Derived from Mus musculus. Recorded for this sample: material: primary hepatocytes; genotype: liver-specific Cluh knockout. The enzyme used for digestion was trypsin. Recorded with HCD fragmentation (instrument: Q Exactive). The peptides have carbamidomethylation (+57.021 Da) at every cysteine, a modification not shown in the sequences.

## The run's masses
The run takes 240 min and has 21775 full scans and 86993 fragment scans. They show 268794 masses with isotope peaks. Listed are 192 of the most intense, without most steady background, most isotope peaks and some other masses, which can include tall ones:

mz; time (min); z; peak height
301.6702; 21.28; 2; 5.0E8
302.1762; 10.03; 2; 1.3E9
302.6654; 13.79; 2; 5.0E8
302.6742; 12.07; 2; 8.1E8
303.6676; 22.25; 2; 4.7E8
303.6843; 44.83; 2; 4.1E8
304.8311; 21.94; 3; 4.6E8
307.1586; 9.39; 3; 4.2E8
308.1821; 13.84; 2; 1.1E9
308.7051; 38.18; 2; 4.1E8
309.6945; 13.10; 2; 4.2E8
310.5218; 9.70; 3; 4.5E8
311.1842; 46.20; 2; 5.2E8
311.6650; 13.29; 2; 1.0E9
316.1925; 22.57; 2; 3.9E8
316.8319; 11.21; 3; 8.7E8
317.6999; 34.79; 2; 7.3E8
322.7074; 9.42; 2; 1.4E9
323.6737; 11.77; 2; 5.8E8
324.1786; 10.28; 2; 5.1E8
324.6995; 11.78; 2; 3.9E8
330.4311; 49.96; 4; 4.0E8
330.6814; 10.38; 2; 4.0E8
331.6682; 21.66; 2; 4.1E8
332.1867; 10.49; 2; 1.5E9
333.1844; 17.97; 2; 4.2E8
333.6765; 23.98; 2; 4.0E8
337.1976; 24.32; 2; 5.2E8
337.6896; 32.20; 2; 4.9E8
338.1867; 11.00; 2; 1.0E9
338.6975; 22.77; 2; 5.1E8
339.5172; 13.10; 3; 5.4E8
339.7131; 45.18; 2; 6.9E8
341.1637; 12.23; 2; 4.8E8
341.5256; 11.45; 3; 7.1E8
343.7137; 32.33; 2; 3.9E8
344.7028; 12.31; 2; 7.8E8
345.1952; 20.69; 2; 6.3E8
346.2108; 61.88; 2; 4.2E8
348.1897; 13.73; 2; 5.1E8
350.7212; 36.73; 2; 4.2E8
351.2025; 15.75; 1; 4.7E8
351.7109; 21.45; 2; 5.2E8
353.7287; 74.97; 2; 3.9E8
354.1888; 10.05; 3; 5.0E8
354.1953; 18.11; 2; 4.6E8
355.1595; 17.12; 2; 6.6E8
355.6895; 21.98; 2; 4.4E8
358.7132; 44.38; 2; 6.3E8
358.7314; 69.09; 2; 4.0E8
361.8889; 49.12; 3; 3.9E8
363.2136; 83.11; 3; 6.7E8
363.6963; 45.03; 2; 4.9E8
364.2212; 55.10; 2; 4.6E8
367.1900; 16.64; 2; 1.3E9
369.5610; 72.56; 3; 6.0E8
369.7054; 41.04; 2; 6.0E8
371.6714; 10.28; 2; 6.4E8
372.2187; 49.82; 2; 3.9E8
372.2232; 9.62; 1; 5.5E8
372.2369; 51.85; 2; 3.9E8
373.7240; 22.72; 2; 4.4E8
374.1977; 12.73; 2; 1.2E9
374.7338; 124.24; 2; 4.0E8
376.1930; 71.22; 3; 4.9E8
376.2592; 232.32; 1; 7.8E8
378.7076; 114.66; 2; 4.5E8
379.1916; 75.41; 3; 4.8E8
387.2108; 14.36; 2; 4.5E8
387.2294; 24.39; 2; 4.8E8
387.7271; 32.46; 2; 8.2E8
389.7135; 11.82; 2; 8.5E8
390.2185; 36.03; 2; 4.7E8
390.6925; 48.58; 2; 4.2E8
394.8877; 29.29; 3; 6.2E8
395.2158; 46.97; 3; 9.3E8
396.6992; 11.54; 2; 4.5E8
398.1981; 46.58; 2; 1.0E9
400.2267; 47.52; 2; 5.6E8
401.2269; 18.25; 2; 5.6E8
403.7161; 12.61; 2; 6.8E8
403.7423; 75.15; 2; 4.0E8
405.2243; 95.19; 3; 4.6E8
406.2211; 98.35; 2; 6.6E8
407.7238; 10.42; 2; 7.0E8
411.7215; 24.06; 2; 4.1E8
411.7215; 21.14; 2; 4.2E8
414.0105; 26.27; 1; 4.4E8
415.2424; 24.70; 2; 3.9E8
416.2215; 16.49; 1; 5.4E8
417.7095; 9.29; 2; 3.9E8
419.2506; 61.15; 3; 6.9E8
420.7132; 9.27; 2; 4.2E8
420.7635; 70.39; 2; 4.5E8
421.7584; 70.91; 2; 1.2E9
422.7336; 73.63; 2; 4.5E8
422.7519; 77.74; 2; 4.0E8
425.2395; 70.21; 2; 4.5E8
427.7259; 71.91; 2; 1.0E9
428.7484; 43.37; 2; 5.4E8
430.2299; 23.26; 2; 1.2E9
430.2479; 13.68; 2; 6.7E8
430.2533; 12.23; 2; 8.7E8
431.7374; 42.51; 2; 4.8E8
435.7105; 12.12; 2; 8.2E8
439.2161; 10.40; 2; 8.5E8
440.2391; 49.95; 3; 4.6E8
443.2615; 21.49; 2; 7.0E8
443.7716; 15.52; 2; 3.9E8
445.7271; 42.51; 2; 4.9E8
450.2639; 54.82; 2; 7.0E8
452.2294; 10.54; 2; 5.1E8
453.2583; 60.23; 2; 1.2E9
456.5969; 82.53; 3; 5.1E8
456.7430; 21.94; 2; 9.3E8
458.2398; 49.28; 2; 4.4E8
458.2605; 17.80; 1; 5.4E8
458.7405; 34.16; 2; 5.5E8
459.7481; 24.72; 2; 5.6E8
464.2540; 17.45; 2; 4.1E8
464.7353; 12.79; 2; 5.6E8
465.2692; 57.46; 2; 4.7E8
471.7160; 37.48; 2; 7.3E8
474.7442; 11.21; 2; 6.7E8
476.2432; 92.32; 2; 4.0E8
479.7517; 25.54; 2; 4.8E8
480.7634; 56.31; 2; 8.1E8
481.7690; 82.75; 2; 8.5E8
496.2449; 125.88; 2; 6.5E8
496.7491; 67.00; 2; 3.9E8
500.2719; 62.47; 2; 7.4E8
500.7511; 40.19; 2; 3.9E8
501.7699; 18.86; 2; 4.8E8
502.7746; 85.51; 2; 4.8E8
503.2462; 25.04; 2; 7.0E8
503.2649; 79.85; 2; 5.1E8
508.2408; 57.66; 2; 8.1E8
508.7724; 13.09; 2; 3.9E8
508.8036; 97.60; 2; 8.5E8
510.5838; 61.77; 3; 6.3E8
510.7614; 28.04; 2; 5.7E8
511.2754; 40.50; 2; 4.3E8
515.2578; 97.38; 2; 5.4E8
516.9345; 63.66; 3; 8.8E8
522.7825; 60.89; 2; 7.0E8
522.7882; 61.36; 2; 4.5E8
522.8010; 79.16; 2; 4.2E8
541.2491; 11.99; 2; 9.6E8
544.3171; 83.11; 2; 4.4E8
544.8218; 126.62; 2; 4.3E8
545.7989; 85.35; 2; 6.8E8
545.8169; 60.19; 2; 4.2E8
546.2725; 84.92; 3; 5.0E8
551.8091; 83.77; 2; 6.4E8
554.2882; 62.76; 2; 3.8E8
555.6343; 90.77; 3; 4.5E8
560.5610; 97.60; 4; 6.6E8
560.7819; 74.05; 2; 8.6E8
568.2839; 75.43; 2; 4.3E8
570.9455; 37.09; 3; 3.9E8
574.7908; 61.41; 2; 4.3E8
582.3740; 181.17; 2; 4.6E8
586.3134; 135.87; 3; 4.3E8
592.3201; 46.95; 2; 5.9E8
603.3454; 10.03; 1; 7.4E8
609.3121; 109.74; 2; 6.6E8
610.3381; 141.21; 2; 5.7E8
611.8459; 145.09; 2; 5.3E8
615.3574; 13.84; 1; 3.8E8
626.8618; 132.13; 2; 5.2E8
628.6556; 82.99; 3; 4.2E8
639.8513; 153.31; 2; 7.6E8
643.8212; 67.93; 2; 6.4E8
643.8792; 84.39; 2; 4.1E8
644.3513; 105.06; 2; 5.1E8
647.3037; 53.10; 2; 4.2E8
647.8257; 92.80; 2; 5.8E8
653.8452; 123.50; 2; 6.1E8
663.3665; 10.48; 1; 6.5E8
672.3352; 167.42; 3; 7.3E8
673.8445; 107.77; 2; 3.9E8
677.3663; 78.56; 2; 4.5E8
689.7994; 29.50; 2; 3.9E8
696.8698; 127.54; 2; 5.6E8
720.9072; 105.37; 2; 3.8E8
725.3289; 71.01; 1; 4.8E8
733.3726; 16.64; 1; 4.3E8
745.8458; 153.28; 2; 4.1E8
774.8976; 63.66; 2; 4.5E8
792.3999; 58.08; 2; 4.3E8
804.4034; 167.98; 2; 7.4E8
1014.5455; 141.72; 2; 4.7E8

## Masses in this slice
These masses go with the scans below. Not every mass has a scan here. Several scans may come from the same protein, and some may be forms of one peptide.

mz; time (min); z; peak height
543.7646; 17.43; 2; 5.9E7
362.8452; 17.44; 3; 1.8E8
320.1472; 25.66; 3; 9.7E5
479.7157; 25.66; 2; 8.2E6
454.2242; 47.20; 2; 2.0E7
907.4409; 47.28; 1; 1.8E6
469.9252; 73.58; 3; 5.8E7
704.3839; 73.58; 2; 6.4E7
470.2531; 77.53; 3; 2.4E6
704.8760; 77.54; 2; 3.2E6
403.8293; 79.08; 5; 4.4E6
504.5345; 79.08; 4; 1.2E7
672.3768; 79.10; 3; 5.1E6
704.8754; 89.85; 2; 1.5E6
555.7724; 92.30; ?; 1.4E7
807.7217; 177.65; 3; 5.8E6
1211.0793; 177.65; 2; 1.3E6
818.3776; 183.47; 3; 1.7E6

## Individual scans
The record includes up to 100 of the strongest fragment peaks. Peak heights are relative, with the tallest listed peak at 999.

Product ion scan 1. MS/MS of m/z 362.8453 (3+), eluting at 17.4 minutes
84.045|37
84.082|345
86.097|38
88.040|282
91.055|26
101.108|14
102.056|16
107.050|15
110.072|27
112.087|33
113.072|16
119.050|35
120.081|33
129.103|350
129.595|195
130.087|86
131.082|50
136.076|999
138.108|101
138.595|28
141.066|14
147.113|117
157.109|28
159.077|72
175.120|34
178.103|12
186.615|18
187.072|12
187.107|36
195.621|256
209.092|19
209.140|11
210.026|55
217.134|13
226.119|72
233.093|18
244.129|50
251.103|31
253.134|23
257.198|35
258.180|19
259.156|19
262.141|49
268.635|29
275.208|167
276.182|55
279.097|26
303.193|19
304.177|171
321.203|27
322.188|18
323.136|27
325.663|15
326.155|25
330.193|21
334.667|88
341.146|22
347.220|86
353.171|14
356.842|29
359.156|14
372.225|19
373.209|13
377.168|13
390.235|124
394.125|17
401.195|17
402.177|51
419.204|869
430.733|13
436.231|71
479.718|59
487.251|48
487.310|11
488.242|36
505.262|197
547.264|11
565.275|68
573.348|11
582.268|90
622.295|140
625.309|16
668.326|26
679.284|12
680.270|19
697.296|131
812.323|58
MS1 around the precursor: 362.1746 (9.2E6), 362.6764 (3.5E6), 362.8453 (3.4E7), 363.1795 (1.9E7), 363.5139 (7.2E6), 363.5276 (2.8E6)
Shortlist: {"RFDYDDKK": "99%"}
Identified fragments: 84.082 immonium K-NH3 | 88.040 immonium D | 101.108 immonium K | 112.087 immonium R-NH3 | 120.081 immonium F | 129.103 y1-H2O | 129.595 y2-NH3++ | 130.087 y1-NH3 | 136.076 immonium Y | 138.108 y2++ | 147.113 y1 | 186.615 y3-H2O++ | 187.107 y3-NH3++ | 195.621 y3++ | 244.129 y4-H2O++ | 251.103 internal DY-CO | 253.134 y4++ | 257.198 y2-H2O | 258.180 y2-NH3 | 275.208 y2 | 276.182 a2 | 279.097 internal DY | 304.177 b2 | 325.663 y5-H2O++ | 326.155 y5-NH3++ | 334.667 y5++ | 356.842 precursor-H2O+++ | 359.156 internal DDK | 372.225 y3-H2O | 373.209 y3-NH3 | 390.235 y3 | 394.125 internal DYD | 401.195 b3-H2O | 402.177 b3-NH3 | 419.204 b3 | 487.251 y4-H2O | 505.262 y4 | 582.268 b4 | 668.326 y5 | 679.284 b5-H2O | 680.270 b5-NH3 | 697.296 b5 | 812.323 b6

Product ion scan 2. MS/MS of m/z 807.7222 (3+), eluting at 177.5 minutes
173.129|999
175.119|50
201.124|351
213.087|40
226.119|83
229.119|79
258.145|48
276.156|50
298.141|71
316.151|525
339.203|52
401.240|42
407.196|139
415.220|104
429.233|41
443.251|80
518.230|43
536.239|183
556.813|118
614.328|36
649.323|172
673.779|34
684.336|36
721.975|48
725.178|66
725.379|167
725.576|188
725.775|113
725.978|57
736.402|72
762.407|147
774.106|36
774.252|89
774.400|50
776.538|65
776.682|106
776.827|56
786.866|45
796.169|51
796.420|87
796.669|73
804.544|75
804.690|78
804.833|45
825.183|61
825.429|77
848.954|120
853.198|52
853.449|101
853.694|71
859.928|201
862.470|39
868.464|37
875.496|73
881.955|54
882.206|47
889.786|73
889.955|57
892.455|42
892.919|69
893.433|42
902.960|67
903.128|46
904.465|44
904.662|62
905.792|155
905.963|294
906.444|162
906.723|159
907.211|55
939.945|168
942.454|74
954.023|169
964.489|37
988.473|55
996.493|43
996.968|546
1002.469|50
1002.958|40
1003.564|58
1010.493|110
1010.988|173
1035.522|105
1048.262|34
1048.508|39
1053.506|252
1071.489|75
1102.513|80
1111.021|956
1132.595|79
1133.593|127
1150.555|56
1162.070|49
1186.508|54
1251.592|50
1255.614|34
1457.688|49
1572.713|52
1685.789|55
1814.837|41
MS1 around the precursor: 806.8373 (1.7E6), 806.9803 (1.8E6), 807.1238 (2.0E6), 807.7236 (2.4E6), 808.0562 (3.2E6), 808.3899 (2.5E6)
Shortlist: {"SLDINCPRDVTDCLLIEMEK": "99%"}
Identified fragments: 173.129 a2 | 201.124 b2 | 229.119 internal LD | 258.145 y2-H2O | 276.156 y2 | 298.141 b3-H2O | 316.151 b3 | 401.240 a4 | 407.196 y3 | 429.233 b4 | 518.230 y4-H2O | 536.239 y4 | 649.323 y5 | 684.336 internal PRDVTD | 762.407 y6 | 859.928 y14++ | 875.496 y7 | 939.945 y15++ | 996.968 y16++ | 1035.522 y8 | 1053.506 y17++ | 1071.489 b9 | 1102.513 y18-NH3++ | 1111.021 y18++ | 1150.555 y9 | 1251.592 y10

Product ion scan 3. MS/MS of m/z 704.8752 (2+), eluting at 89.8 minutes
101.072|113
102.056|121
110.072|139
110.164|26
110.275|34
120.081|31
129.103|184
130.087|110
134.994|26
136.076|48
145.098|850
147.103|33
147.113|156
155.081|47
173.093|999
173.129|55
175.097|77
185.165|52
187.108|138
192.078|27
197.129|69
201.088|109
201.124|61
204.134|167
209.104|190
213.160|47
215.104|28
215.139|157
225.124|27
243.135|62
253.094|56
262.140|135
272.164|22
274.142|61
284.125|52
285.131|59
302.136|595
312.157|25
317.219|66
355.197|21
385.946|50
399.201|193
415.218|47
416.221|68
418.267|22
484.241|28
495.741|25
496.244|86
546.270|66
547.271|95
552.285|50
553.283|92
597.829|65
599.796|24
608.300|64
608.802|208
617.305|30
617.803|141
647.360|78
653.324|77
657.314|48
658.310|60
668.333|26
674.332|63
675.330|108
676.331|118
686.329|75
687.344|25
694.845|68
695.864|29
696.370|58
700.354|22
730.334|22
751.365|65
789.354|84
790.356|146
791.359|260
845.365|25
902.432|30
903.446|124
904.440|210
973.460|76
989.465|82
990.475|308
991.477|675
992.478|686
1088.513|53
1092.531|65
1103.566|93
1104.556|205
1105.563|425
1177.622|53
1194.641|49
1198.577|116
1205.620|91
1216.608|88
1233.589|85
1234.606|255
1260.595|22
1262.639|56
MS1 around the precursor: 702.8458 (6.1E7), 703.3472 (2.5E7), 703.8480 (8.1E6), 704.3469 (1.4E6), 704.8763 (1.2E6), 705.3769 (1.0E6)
Shortlist: {"N[Deamidated]VSEIRQYTLGK": "98%"}
Identified fragments: 101.072 immonium Q | 102.056 immonium E | 129.103 y1-H2O | 130.087 y1-NH3 | 136.076 immonium Y | 147.113 y1 | 187.108 a2 | 204.134 y2 | 215.104 b2 | 274.142 a3 | 284.125 b3-H2O | 302.136 b3 | 317.219 y3 | 355.197 y6++ | 418.267 y4 | 496.244 b8++ | 597.829 y10++ | 647.360 y11++ | 695.864 precursor-H2O++ | 696.370 precursor-NH3++ | 700.354 b6 | 973.460 b8-H2O | 991.477 b8 | 992.478 b8 isotope | 1092.531 b9 | 1177.622 y10-NH3 | 1194.641 y10 | 1205.620 b10 | 1262.639 b11

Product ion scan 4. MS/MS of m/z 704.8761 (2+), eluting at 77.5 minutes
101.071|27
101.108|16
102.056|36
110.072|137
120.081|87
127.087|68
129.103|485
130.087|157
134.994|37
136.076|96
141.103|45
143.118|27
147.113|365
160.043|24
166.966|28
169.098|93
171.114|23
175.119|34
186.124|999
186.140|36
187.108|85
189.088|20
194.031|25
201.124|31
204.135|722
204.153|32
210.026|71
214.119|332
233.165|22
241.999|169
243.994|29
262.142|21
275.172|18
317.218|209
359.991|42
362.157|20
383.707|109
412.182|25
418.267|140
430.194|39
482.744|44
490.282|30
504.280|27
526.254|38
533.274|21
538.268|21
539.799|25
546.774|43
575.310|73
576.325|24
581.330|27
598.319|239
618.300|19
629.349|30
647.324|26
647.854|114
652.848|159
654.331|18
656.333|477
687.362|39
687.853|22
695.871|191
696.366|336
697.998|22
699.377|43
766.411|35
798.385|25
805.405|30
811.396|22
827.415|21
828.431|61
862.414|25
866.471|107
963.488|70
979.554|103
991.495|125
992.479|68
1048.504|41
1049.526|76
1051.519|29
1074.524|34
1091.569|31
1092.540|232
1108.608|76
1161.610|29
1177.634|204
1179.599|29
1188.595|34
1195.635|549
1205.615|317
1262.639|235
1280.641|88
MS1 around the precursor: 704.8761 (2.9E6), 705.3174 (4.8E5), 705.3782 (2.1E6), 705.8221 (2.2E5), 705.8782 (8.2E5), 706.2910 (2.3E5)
Same precursor as scan 3, but 12 min earlier. A modification may sit on another residue here, which would move the fragments between the two sites. The peaks in common include that scan's b8, b9, b10, b11, y1, y2, y3 and y4.
Shortlist: {"NVSEIRQ[Deamidated]YTLGK": "99%"}
Identified fragments: 101.108 immonium K | 102.056 immonium E | 129.103 y1-H2O | 130.087 y1-NH3 | 136.076 immonium Y | 143.118 internal LG-CO | 147.113 y1 | 171.114 internal LG | 186.124 a2 | 187.108 y2-NH3 | 204.135 y2 | 214.119 b2 | 317.218 y3 | 412.182 b4-H2O | 418.267 y4 | 430.194 b4 | 490.282 y8++ | 526.254 b5-NH3 | 546.774 b9++ | 581.330 y5 | 598.319 y10++ | 647.854 y11++ | 695.871 precursor-H2O++ | 696.366 precursor-NH3++ | 699.377 b6 | 811.396 b7-NH3 | 828.431 b7 | 866.471 y7 | 963.488 a8 | 979.554 y8 | 991.495 b8 | 1074.524 b9-H2O | 1091.569 y9-NH3 | 1092.540 b9 | 1108.608 y9 | 1177.634 y10-H2O | 1188.595 b10-NH3 | 1195.635 y10 | 1205.615 b10 | 1262.639 b11

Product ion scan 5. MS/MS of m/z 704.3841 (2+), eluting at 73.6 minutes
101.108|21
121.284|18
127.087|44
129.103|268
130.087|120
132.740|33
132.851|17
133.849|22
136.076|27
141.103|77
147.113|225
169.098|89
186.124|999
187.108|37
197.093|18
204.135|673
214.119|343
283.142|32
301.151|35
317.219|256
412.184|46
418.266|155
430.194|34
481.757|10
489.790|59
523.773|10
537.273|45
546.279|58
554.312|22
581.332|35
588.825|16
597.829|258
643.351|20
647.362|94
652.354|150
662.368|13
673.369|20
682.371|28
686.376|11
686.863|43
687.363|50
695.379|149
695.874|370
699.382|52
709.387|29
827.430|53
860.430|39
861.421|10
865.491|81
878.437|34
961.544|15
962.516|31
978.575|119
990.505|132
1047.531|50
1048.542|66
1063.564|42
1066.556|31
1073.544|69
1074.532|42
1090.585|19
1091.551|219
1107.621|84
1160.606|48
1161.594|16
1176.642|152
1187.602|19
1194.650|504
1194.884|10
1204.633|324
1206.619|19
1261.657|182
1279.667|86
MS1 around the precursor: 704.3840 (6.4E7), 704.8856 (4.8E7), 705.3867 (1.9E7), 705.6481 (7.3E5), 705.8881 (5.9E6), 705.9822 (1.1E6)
Compared with scan 3, this peptide measures about 0.98 Da lighter. Recurring here: scan 3's y1, y2, y3, y4, y10, y10++ and y11++. Moved by the same mass: scan 3's b2 to 214.119, b3 to 301.151, b6 to 699.382, b8 to 990.505, b9 to 1091.551.
Shortlist: {"NVSEIRQYTLGK": "99%"}
Identified fragments: 101.108 immonium K | 129.103 y1-H2O | 130.087 y1-NH3 | 136.076 immonium Y | 147.113 y1 | 186.124 a2 | 187.108 y2-NH3 | 197.093 b2-NH3 | 204.135 y2 | 214.119 b2 | 283.142 b3-H2O | 301.151 b3 | 317.219 y3 | 412.184 b4-H2O | 418.266 y4 | 430.194 b4 | 489.790 y8++ | 537.273 b9-H2O++ | 546.279 b9++ | 554.312 y9++ | 581.332 y5 | 588.825 y10-H2O++ | 597.829 y10++ | 647.362 y11++ | 695.379 precursor-H2O++ | 695.874 precursor-NH3++ | 699.382 b6 | 709.387 y6 | 865.491 y7 | 961.544 y8-NH3 | 978.575 y8 | 990.505 b8 | 1073.544 b9-H2O | 1074.532 b9-NH3 | 1090.585 y9-NH3 | 1091.551 b9 | 1107.621 y9 | 1176.642 y10-H2O | 1187.602 b10-NH3 | 1194.650 y10 | 1204.633 b10 | 1261.657 b11

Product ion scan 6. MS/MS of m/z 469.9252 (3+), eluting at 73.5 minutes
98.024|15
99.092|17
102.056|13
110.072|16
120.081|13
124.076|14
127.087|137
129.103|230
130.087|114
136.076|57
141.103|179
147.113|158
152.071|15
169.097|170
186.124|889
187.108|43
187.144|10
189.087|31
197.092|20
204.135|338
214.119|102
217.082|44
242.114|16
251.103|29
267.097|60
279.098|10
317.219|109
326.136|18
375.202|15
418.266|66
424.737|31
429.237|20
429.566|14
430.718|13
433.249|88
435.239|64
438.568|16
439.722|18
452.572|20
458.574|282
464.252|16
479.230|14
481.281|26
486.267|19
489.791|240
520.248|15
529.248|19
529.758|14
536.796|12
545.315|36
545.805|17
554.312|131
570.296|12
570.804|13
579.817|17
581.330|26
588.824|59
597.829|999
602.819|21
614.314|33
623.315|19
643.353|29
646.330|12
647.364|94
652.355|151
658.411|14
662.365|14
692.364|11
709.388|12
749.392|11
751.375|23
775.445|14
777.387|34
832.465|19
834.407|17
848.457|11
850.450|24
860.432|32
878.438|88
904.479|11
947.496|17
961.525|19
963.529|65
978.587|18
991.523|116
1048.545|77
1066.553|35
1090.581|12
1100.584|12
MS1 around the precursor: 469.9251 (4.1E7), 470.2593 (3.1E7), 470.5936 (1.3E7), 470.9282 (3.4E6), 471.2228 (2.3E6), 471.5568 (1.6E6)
Same neutral mass as scan 5, at another charge and at about the same time. Recurring here: scan 5's y3, y4, y5, y6, y8++, y9++, y10++ and y11++.
Shortlist: {"NVSEIRQYTLGK": "99%"}
Identified fragments: 102.056 immonium E | 129.103 y1-H2O | 130.087 y1-NH3 | 136.076 immonium Y | 147.113 y1 | 186.124 a2 | 187.108 y2-NH3 | 189.087 internal SE-CO | 197.092 b2-NH3 | 204.135 y2 | 214.119 b2 | 217.082 internal SE | 317.219 y3 | 418.266 y4 | 424.737 y7-NH3++ | 429.237 internal VSEI | 433.249 y7++ | 464.252 precursor-NH3+++ | 481.281 y8-NH3++ | 486.267 internal SEIR | 489.791 y8++ | 554.312 y9++ | 581.330 y5 | 588.824 y10-H2O++ | 597.829 y10++ | 602.819 b10++ | 647.364 y11++ | 692.364 y6-NH3 | 709.388 y6 | 848.457 y7-NH3 | 1090.581 y9-NH3

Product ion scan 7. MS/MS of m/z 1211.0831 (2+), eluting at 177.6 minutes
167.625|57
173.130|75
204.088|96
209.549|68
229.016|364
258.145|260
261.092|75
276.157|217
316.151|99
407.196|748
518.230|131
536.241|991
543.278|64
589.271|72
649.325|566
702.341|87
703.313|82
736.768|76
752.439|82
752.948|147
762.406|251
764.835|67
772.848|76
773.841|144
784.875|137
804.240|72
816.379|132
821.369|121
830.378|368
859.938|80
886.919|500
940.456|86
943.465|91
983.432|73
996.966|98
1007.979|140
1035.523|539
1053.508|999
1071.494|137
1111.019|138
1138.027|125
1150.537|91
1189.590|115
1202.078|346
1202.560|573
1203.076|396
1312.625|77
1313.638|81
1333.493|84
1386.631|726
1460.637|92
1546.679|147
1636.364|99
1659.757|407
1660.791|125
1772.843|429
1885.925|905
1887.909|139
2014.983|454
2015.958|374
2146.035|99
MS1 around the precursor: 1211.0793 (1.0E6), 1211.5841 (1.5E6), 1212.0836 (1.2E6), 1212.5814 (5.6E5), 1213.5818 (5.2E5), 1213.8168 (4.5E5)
The same neutral mass as scan 2, at another charge and at about the same time. Shared peaks include that scan's y5, y6, y8, y9, y14++, y16++, y17++ and y18++.
Shortlist: {"SLDINCPRDVTDCLLIEMEK": "99%"}
Identified fragments: 173.130 a2 | 258.145 y2-H2O | 261.092 internal EM | 276.157 y2 | 316.151 b3 | 407.196 y3 | 518.230 y4-H2O | 536.241 y4 | 543.278 b5 | 649.325 y5 | 703.313 b6 | 762.406 y6 | 764.835 b13-H2O++ | 773.841 b13++ | 821.369 b14-H2O++ | 830.378 b14++ | 859.938 y14++ | 886.919 b15++ | 943.465 b16++ | 996.966 y16++ | 1007.979 b17++ | 1035.523 y8 | 1053.508 y17++ | 1071.494 b9 | 1111.019 y18++ | 1138.027 b19++ | 1150.537 y9 | 1202.078 precursor-H2O++ | 1202.560 precursor-NH3++ | 1386.631 b12 | 1546.679 b13 | 1659.757 b14 | 1772.843 b15 | 1885.925 b16 | 2014.983 b17 | 2146.035 b18

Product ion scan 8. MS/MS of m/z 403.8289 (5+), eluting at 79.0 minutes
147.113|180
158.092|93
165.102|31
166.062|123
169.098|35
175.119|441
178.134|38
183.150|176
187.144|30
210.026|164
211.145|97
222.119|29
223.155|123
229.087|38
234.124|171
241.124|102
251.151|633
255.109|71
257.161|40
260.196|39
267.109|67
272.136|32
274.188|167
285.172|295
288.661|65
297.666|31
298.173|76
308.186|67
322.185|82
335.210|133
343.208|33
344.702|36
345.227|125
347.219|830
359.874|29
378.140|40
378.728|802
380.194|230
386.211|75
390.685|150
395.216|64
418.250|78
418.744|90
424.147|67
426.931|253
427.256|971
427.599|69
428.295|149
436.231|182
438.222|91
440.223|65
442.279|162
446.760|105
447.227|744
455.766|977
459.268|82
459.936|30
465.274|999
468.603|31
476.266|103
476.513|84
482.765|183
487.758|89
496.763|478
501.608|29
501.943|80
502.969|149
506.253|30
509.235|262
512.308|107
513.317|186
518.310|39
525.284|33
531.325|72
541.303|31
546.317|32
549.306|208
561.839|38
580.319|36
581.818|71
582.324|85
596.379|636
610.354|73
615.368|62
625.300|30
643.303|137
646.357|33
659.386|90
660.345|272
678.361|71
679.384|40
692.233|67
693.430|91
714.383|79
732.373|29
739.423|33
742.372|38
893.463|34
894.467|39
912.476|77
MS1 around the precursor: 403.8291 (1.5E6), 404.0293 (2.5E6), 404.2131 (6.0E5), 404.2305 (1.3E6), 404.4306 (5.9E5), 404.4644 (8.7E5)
Shortlist: {"LHEEIDRVIGPSRAPAVR": "99%"}
Identified fragments: 158.092 y1-NH3 | 169.098 internal AP | 175.119 y1 | 223.155 a2 | 251.151 b2 | 257.161 y5++ | 267.109 internal HE | 272.136 internal DR | 274.188 y2 | 285.172 y8+++ | 335.210 y6++ | 345.227 y3 | 378.728 y7++ | 380.194 b3 | 418.250 y8-H2O++ | 418.744 y8-NH3++ | 426.931 y12+++ | 427.256 y8++ | 438.222 b7-H2O++ | 442.279 y4 | 446.760 y9-H2O++ | 447.227 b7++ | 455.766 y9++ | 465.274 y13+++ | 487.758 b8-H2O++ | 496.763 b8++ | 501.608 b13+++ | 502.969 y14+++ | 509.235 b4 | 512.308 y10++ | 513.317 y5 | 525.284 b14+++ | 561.839 y11++ | 580.319 internal PSRAPA | 581.818 b10++ | 582.324 b10++ isotope | 739.423 y7-NH3

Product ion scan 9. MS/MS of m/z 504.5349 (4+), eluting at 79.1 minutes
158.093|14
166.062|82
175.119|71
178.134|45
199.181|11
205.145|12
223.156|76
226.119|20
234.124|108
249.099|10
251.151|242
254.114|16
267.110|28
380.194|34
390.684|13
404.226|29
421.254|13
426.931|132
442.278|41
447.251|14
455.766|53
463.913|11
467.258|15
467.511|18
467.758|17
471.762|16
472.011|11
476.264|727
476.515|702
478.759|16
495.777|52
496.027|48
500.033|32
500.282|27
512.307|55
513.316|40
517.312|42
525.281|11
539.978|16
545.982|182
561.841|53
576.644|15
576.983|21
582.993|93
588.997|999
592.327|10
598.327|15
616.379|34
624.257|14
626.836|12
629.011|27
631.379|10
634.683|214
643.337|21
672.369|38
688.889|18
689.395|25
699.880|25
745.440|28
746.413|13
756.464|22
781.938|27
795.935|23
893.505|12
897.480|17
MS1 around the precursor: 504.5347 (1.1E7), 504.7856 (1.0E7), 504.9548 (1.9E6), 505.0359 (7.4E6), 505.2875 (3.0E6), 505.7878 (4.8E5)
Same neutral mass as scan 8, at another charge and at about the same time. The peaks in common include that scan's b3, y1, y4, y5, y9++, y10++, y11++ and y12+++.
Shortlist: {"LHEEIDRVIGPSRAPAVR": "99%"}
Identified fragments: 158.093 y1-NH3 | 175.119 y1 | 223.156 a2 | 249.099 internal HE-H2O | 251.151 b2 | 267.110 internal HE | 380.194 b3 | 426.931 y12+++ | 442.278 y4 | 447.251 y9-NH3++ | 455.766 y9++ | 476.264 y17++++ | 476.515 y17++++ isotope | 500.033 precursor-H2O++++ | 500.282 precursor-NH3++++ | 512.307 y10++ | 513.316 y5 | 545.982 y15+++ | 561.841 y11++ | 588.997 y16+++ | 631.379 y12-NH3++ | 634.683 y17+++ | 688.889 y13-NH3++ | 689.395 y13-NH3++ isotope | 745.440 y14-NH3++ | 893.505 y9-NH3

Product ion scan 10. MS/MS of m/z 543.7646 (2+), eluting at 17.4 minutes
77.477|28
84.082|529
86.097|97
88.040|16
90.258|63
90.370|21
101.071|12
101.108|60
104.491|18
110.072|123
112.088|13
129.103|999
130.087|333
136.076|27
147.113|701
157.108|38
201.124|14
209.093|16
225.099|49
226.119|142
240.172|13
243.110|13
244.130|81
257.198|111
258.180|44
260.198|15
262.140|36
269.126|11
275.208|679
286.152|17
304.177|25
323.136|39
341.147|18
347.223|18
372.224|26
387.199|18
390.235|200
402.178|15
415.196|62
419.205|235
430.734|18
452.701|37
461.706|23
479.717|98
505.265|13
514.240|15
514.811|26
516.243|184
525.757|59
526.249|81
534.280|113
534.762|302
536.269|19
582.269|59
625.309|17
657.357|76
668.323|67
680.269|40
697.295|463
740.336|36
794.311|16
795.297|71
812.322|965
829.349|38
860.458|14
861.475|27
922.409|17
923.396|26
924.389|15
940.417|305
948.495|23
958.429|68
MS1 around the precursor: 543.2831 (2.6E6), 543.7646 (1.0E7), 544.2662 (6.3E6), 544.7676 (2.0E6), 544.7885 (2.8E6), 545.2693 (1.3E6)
Same neutral mass as scan 1, in a different charge state and at about the same time. The peaks in common include that scan's b4, b5, b6, y1, y2, y3, y4 and y5.
Shortlist: {"RFDYDDKK": "99%"}
Identified fragments: 84.082 immonium K-NH3 | 88.040 immonium D | 101.108 immonium K | 112.088 immonium R-NH3 | 129.103 y1-H2O | 130.087 y1-NH3 | 136.076 immonium Y | 147.113 y1 | 244.130 y4-H2O++ | 257.198 y2-H2O | 258.180 y2-NH3 | 275.208 y2 | 304.177 b2 | 372.224 y3-H2O | 390.235 y3 | 402.178 b3-NH3 | 419.205 b3 | 461.706 b7-H2O++ | 505.265 y4 | 534.762 precursor-H2O++ | 582.269 b4 | 668.323 y5 | 680.269 b5-NH3 | 697.295 b5 | 794.311 b6-H2O | 795.297 b6-NH3 | 812.322 b6 | 922.409 b7-H2O | 923.396 b7-NH3 | 940.417 b7

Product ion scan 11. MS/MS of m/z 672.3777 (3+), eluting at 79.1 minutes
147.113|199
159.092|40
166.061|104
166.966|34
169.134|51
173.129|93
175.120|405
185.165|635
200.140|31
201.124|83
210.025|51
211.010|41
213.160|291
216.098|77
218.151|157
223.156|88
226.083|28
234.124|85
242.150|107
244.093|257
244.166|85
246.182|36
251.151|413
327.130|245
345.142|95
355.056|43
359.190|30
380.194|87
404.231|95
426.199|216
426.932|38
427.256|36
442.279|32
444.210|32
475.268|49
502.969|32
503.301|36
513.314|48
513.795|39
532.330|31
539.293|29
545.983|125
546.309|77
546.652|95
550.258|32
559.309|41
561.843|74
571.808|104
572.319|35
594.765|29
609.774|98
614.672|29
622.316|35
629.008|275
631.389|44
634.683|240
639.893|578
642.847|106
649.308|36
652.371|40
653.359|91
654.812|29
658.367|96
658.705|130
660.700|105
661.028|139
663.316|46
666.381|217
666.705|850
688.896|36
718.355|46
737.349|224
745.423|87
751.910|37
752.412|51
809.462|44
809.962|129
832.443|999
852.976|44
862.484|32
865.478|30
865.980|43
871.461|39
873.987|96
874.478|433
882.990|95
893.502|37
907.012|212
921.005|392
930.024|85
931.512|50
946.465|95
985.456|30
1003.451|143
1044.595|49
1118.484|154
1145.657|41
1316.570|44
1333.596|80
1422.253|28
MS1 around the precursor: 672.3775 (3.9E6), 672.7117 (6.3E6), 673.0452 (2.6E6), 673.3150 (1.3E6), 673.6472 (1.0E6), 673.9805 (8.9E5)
Same neutral mass as scan 9, in a different charge state and at about the same time. Recurring here: scan 9's b2, b3, y1, y4, y5, y11++, y15+++ and y17+++.
Shortlist: {"LHEEIDRVIGPSRAPAVR": "99%"}
Identified fragments: 175.120 y1 | 223.156 a2 | 251.151 b2 | 380.194 b3 | 427.256 y8++ | 442.279 y4 | 503.301 y10-H2O++ | 513.314 y5 | 545.983 y15+++ | 561.843 y11++ | 622.316 b5 | 634.683 y17+++ | 639.893 y12++ | 666.381 precursor-H2O+++ | 666.705 precursor-NH3+++ | 688.896 y13-NH3++ | 737.349 b6 | 751.910 b13++ | 752.412 b13++ isotope | 809.462 y15-H2O++ | 809.962 y15-NH3++ | 873.987 y16-H2O++ | 874.478 y16-NH3++ | 882.990 y16++ | 893.502 y9-NH3 | 921.005 b17++
Probable co-eluting peptide: DQTVIQNTDGNNNEAWAK (3+), giving 147.113 y1 | 218.151 y2 | 244.093 b2 | 345.142 b3 | 404.231 y3 | 444.210 b4 | 475.268 y4 | 718.355 y6 | 1118.484 y10

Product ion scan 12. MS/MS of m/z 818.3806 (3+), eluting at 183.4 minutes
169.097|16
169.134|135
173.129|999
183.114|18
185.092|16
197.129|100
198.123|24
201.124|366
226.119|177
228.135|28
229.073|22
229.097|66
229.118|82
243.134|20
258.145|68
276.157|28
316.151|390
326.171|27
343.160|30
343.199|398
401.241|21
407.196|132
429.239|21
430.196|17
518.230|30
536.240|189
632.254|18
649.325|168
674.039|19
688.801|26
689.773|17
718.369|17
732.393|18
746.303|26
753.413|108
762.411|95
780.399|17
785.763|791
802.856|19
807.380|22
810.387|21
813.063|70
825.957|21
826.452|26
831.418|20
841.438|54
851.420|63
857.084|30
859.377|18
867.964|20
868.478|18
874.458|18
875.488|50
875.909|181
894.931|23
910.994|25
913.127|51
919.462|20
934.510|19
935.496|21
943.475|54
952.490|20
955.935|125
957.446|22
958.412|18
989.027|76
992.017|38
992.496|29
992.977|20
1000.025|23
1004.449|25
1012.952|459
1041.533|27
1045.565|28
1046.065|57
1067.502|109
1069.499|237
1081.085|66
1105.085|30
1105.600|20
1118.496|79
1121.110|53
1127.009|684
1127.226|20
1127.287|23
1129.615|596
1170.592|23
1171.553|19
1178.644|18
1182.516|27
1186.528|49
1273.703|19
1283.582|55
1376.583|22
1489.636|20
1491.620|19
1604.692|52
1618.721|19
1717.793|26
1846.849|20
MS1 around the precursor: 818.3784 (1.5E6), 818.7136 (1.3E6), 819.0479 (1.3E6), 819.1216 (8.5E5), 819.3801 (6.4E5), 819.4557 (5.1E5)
Shortlist: none found

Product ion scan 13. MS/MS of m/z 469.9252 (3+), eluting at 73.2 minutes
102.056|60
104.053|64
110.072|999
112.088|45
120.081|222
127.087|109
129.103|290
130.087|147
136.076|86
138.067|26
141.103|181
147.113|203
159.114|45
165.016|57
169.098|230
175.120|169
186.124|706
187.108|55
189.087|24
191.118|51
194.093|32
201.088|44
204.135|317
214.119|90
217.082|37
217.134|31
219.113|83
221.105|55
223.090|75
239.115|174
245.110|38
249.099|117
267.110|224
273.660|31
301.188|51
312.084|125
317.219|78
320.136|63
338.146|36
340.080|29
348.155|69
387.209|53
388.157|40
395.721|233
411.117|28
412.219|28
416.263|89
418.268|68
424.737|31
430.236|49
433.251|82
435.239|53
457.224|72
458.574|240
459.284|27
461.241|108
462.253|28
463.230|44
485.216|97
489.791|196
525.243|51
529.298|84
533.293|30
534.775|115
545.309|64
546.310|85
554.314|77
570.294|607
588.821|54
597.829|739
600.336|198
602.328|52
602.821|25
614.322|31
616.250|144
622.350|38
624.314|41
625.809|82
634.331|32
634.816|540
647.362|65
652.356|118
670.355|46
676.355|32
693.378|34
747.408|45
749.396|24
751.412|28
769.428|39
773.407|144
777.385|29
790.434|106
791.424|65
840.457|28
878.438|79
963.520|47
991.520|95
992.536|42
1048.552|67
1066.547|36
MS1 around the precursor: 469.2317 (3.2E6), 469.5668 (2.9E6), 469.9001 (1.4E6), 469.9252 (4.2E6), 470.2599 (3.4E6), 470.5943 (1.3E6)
Same precursor as scan 6 and at about the same time. Recurring here: that scan's y2, y3, y4, y7++, y8++, y9++, y10++ and y11++.
Shortlist: {"NVSEIRQYTLGK": "99%"}
Identified fragments: 102.056 immonium E | 112.088 immonium R-NH3 | 129.103 y1-H2O | 130.087 y1-NH3 | 136.076 immonium Y | 147.113 y1 | 159.114 y3++ | 186.124 a2 | 187.108 y2-NH3 | 204.135 y2 | 214.119 b2 | 317.219 y3 | 418.268 y4 | 424.737 y7-NH3++ | 433.251 y7++ | 489.791 y8++ | 545.309 y9-H2O++ | 554.314 y9++ | 588.821 y10-H2O++ | 597.829 y10++ | 602.821 b10++ | 647.362 y11++
Probable co-eluting peptide: HEAFMPFSAGRR (3+), giving 175.120 y1 | 267.110 b2 | 338.146 b3 | 485.216 b4 | 546.310 y5 | 693.378 y6 | 790.434 y7

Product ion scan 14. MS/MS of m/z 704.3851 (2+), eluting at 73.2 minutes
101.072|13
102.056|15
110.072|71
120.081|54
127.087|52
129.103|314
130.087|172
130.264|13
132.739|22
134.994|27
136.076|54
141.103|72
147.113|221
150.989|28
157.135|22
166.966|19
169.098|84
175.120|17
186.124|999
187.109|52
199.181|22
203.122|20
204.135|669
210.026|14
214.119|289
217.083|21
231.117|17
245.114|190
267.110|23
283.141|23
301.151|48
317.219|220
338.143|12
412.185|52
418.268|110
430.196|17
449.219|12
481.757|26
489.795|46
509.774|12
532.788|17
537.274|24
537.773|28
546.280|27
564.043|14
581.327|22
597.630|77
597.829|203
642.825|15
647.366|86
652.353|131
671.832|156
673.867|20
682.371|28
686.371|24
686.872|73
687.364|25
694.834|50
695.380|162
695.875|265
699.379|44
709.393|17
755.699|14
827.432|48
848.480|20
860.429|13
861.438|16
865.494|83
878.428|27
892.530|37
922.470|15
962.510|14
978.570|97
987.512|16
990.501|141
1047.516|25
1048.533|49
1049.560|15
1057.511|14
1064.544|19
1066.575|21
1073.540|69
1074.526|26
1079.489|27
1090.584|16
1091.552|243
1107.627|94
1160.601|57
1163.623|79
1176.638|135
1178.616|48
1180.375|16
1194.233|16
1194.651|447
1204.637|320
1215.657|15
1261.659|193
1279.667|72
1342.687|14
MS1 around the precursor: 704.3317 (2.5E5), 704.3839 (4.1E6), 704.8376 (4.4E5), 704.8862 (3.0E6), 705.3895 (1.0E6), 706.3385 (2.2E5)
The same neutral mass as scan 6, in a different charge state and at about the same time. The peaks in common include that scan's y2, y3, y4, y5, y6, y8++, y10++ and y11++.
Shortlist: {"NVSEIRQYTLGK": "99%"}
Identified fragments: 101.072 immonium Q | 102.056 immonium E | 129.103 y1-H2O | 130.087 y1-NH3 | 136.076 immonium Y | 147.113 y1 | 186.124 a2 | 187.109 y2-NH3 | 204.135 y2 | 214.119 b2 | 217.083 internal SE | 283.141 b3-H2O | 301.151 b3 | 317.219 y3 | 412.185 b4-H2O | 418.268 y4 | 430.196 b4 | 489.795 y8++ | 537.274 b9-H2O++ | 537.773 b9-NH3++ | 546.280 b9++ | 581.327 y5 | 597.829 y10++ | 647.366 y11++ | 695.380 precursor-H2O++ | 695.875 precursor-NH3++ | 699.379 b6 | 709.393 y6 | 827.432 b7 | 865.494 y7 | 962.510 a8 | 978.570 y8 | 990.501 b8 | 1073.540 b9-H2O | 1074.526 b9-NH3 | 1090.584 y9-NH3 | 1091.552 b9 | 1107.627 y9 | 1176.638 y10-H2O | 1194.651 y10 | 1204.637 b10 | 1261.659 b11

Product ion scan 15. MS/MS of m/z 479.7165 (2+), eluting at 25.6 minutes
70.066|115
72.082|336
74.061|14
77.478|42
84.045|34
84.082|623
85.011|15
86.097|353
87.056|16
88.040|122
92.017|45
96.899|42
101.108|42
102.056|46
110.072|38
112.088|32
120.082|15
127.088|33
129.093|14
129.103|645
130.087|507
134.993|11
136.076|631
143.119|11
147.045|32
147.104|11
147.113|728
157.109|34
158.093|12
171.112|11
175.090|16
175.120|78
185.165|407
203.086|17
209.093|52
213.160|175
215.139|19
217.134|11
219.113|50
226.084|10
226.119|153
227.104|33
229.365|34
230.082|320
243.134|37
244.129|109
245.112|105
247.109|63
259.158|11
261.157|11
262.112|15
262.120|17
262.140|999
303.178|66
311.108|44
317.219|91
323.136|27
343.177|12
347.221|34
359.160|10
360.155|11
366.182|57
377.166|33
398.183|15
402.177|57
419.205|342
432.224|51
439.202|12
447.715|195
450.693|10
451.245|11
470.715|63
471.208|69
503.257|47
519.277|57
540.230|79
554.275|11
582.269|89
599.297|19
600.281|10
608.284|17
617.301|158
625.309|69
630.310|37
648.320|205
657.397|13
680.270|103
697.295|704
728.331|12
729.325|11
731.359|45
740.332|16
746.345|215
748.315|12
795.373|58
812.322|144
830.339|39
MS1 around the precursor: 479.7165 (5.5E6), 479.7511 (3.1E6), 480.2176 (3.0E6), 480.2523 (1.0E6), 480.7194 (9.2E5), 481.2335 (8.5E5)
Against scan 1, the neutral mass is about 128.10 Da lighter. Recurring here: that scan's b3, b4, b5, b6 and y1. Shifted by that mass: that scan's y3 to 262.140 (y2 here), y4 to 377.166 (y3 here), y5 to 540.230 (y4 here).
Shortlist: {"RFDYDDK": "90%"}
Identified fragments: 84.082 immonium K-NH3 | 88.040 immonium D | 101.108 immonium K | 112.088 immonium R-NH3 | 120.082 immonium F | 129.103 y1-H2O | 130.087 y1-NH3 | 136.076 immonium Y | 147.113 y1 | 244.129 y2-H2O | 245.112 y2-NH3 | 262.140 y2 | 359.160 y3-H2O | 377.166 y3 | 402.177 b3-NH3 | 419.205 b3 | 470.715 precursor-H2O++ | 471.208 precursor-NH3++ | 540.230 y4 | 554.275 a4 | 582.269 b4 | 680.270 b5-NH3 | 697.295 b5 | 812.322 b6

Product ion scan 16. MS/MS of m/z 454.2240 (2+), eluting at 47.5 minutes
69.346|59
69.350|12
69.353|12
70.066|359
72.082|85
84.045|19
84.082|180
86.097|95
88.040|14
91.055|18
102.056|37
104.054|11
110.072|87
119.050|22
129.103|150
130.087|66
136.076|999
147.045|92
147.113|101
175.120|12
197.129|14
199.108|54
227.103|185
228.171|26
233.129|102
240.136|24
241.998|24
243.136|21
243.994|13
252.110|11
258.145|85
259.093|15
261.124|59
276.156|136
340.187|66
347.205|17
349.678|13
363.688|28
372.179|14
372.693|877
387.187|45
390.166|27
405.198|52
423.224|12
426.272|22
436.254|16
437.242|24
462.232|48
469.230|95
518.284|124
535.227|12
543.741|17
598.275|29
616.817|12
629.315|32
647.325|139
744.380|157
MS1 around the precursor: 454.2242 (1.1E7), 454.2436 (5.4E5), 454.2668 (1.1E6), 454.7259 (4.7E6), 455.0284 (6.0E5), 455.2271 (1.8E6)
Shortlist: {"YPEIEEK": "99%"}
Identified fragments: 70.066 immonium P | 84.045 immonium E-H2O | 84.082 immonium K-NH3 | 86.097 immonium L/I | 102.056 immonium E | 129.103 y1-H2O | 130.087 y1-NH3 | 136.076 immonium Y | 147.113 y1 | 199.108 internal PE-CO | 227.103 internal PE | 233.129 a2 | 243.136 internal EI | 258.145 y2-H2O | 259.093 internal EE | 261.124 b2 | 276.156 y2 | 340.187 internal PEI | 363.688 y6-H2O++ | 372.179 internal EIE | 372.693 y6++ | 387.187 y3-H2O | 390.166 b3 | 405.198 y3 | 469.230 internal PEIE | 518.284 y4 | 598.275 internal PEIEE | 629.315 y5-H2O | 647.325 y5 | 744.380 y6

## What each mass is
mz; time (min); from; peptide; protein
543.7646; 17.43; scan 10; RFDYDDKK; Cyp2e1
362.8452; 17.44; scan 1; RFDYDDKK; Cyp2e1
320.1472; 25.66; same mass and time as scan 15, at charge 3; RFDYDDK; Cyp2e1
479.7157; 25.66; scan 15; RFDYDDK; Cyp2e1
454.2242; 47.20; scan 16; YPEIEEK; Cyp2e1
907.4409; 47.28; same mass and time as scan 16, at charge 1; YPEIEEK; Cyp2e1
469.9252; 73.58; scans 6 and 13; NVSEIRQYTLGK; Cyp2e1
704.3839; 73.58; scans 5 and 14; NVSEIRQYTLGK; Cyp2e1
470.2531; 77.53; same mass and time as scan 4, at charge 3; NVSEIRQ[Deamidated]YTLGK; Cyp2e1
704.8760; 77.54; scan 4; NVSEIRQ[Deamidated]YTLGK; Cyp2e1
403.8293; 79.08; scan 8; LHEEIDRVIGPSRAPAVR; Cyp2e1
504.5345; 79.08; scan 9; LHEEIDRVIGPSRAPAVR; Cyp2e1
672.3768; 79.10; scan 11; LHEEIDRVIGPSRAPAVR; Cyp2e1
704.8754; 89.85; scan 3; N[Deamidated]VSEIRQYTLGK; Cyp2e1
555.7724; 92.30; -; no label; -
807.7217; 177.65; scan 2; SLDINCPRDVTDCLLIEMEK; Cyp2e1
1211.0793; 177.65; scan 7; SLDINCPRDVTDCLLIEMEK; Cyp2e1
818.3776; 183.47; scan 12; no label; -

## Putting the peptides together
- Scans 1, 2, 3, 4, 5, 6, 7, 8, 9, 10, 11, 13, 14, 15 and 16: 6 peptides of Cytochrome P450 2E1 (Cyp2e1, Q05421). These scans cover residues 188-195, 238-249, 256-275 and 318-342 of its 493 residues.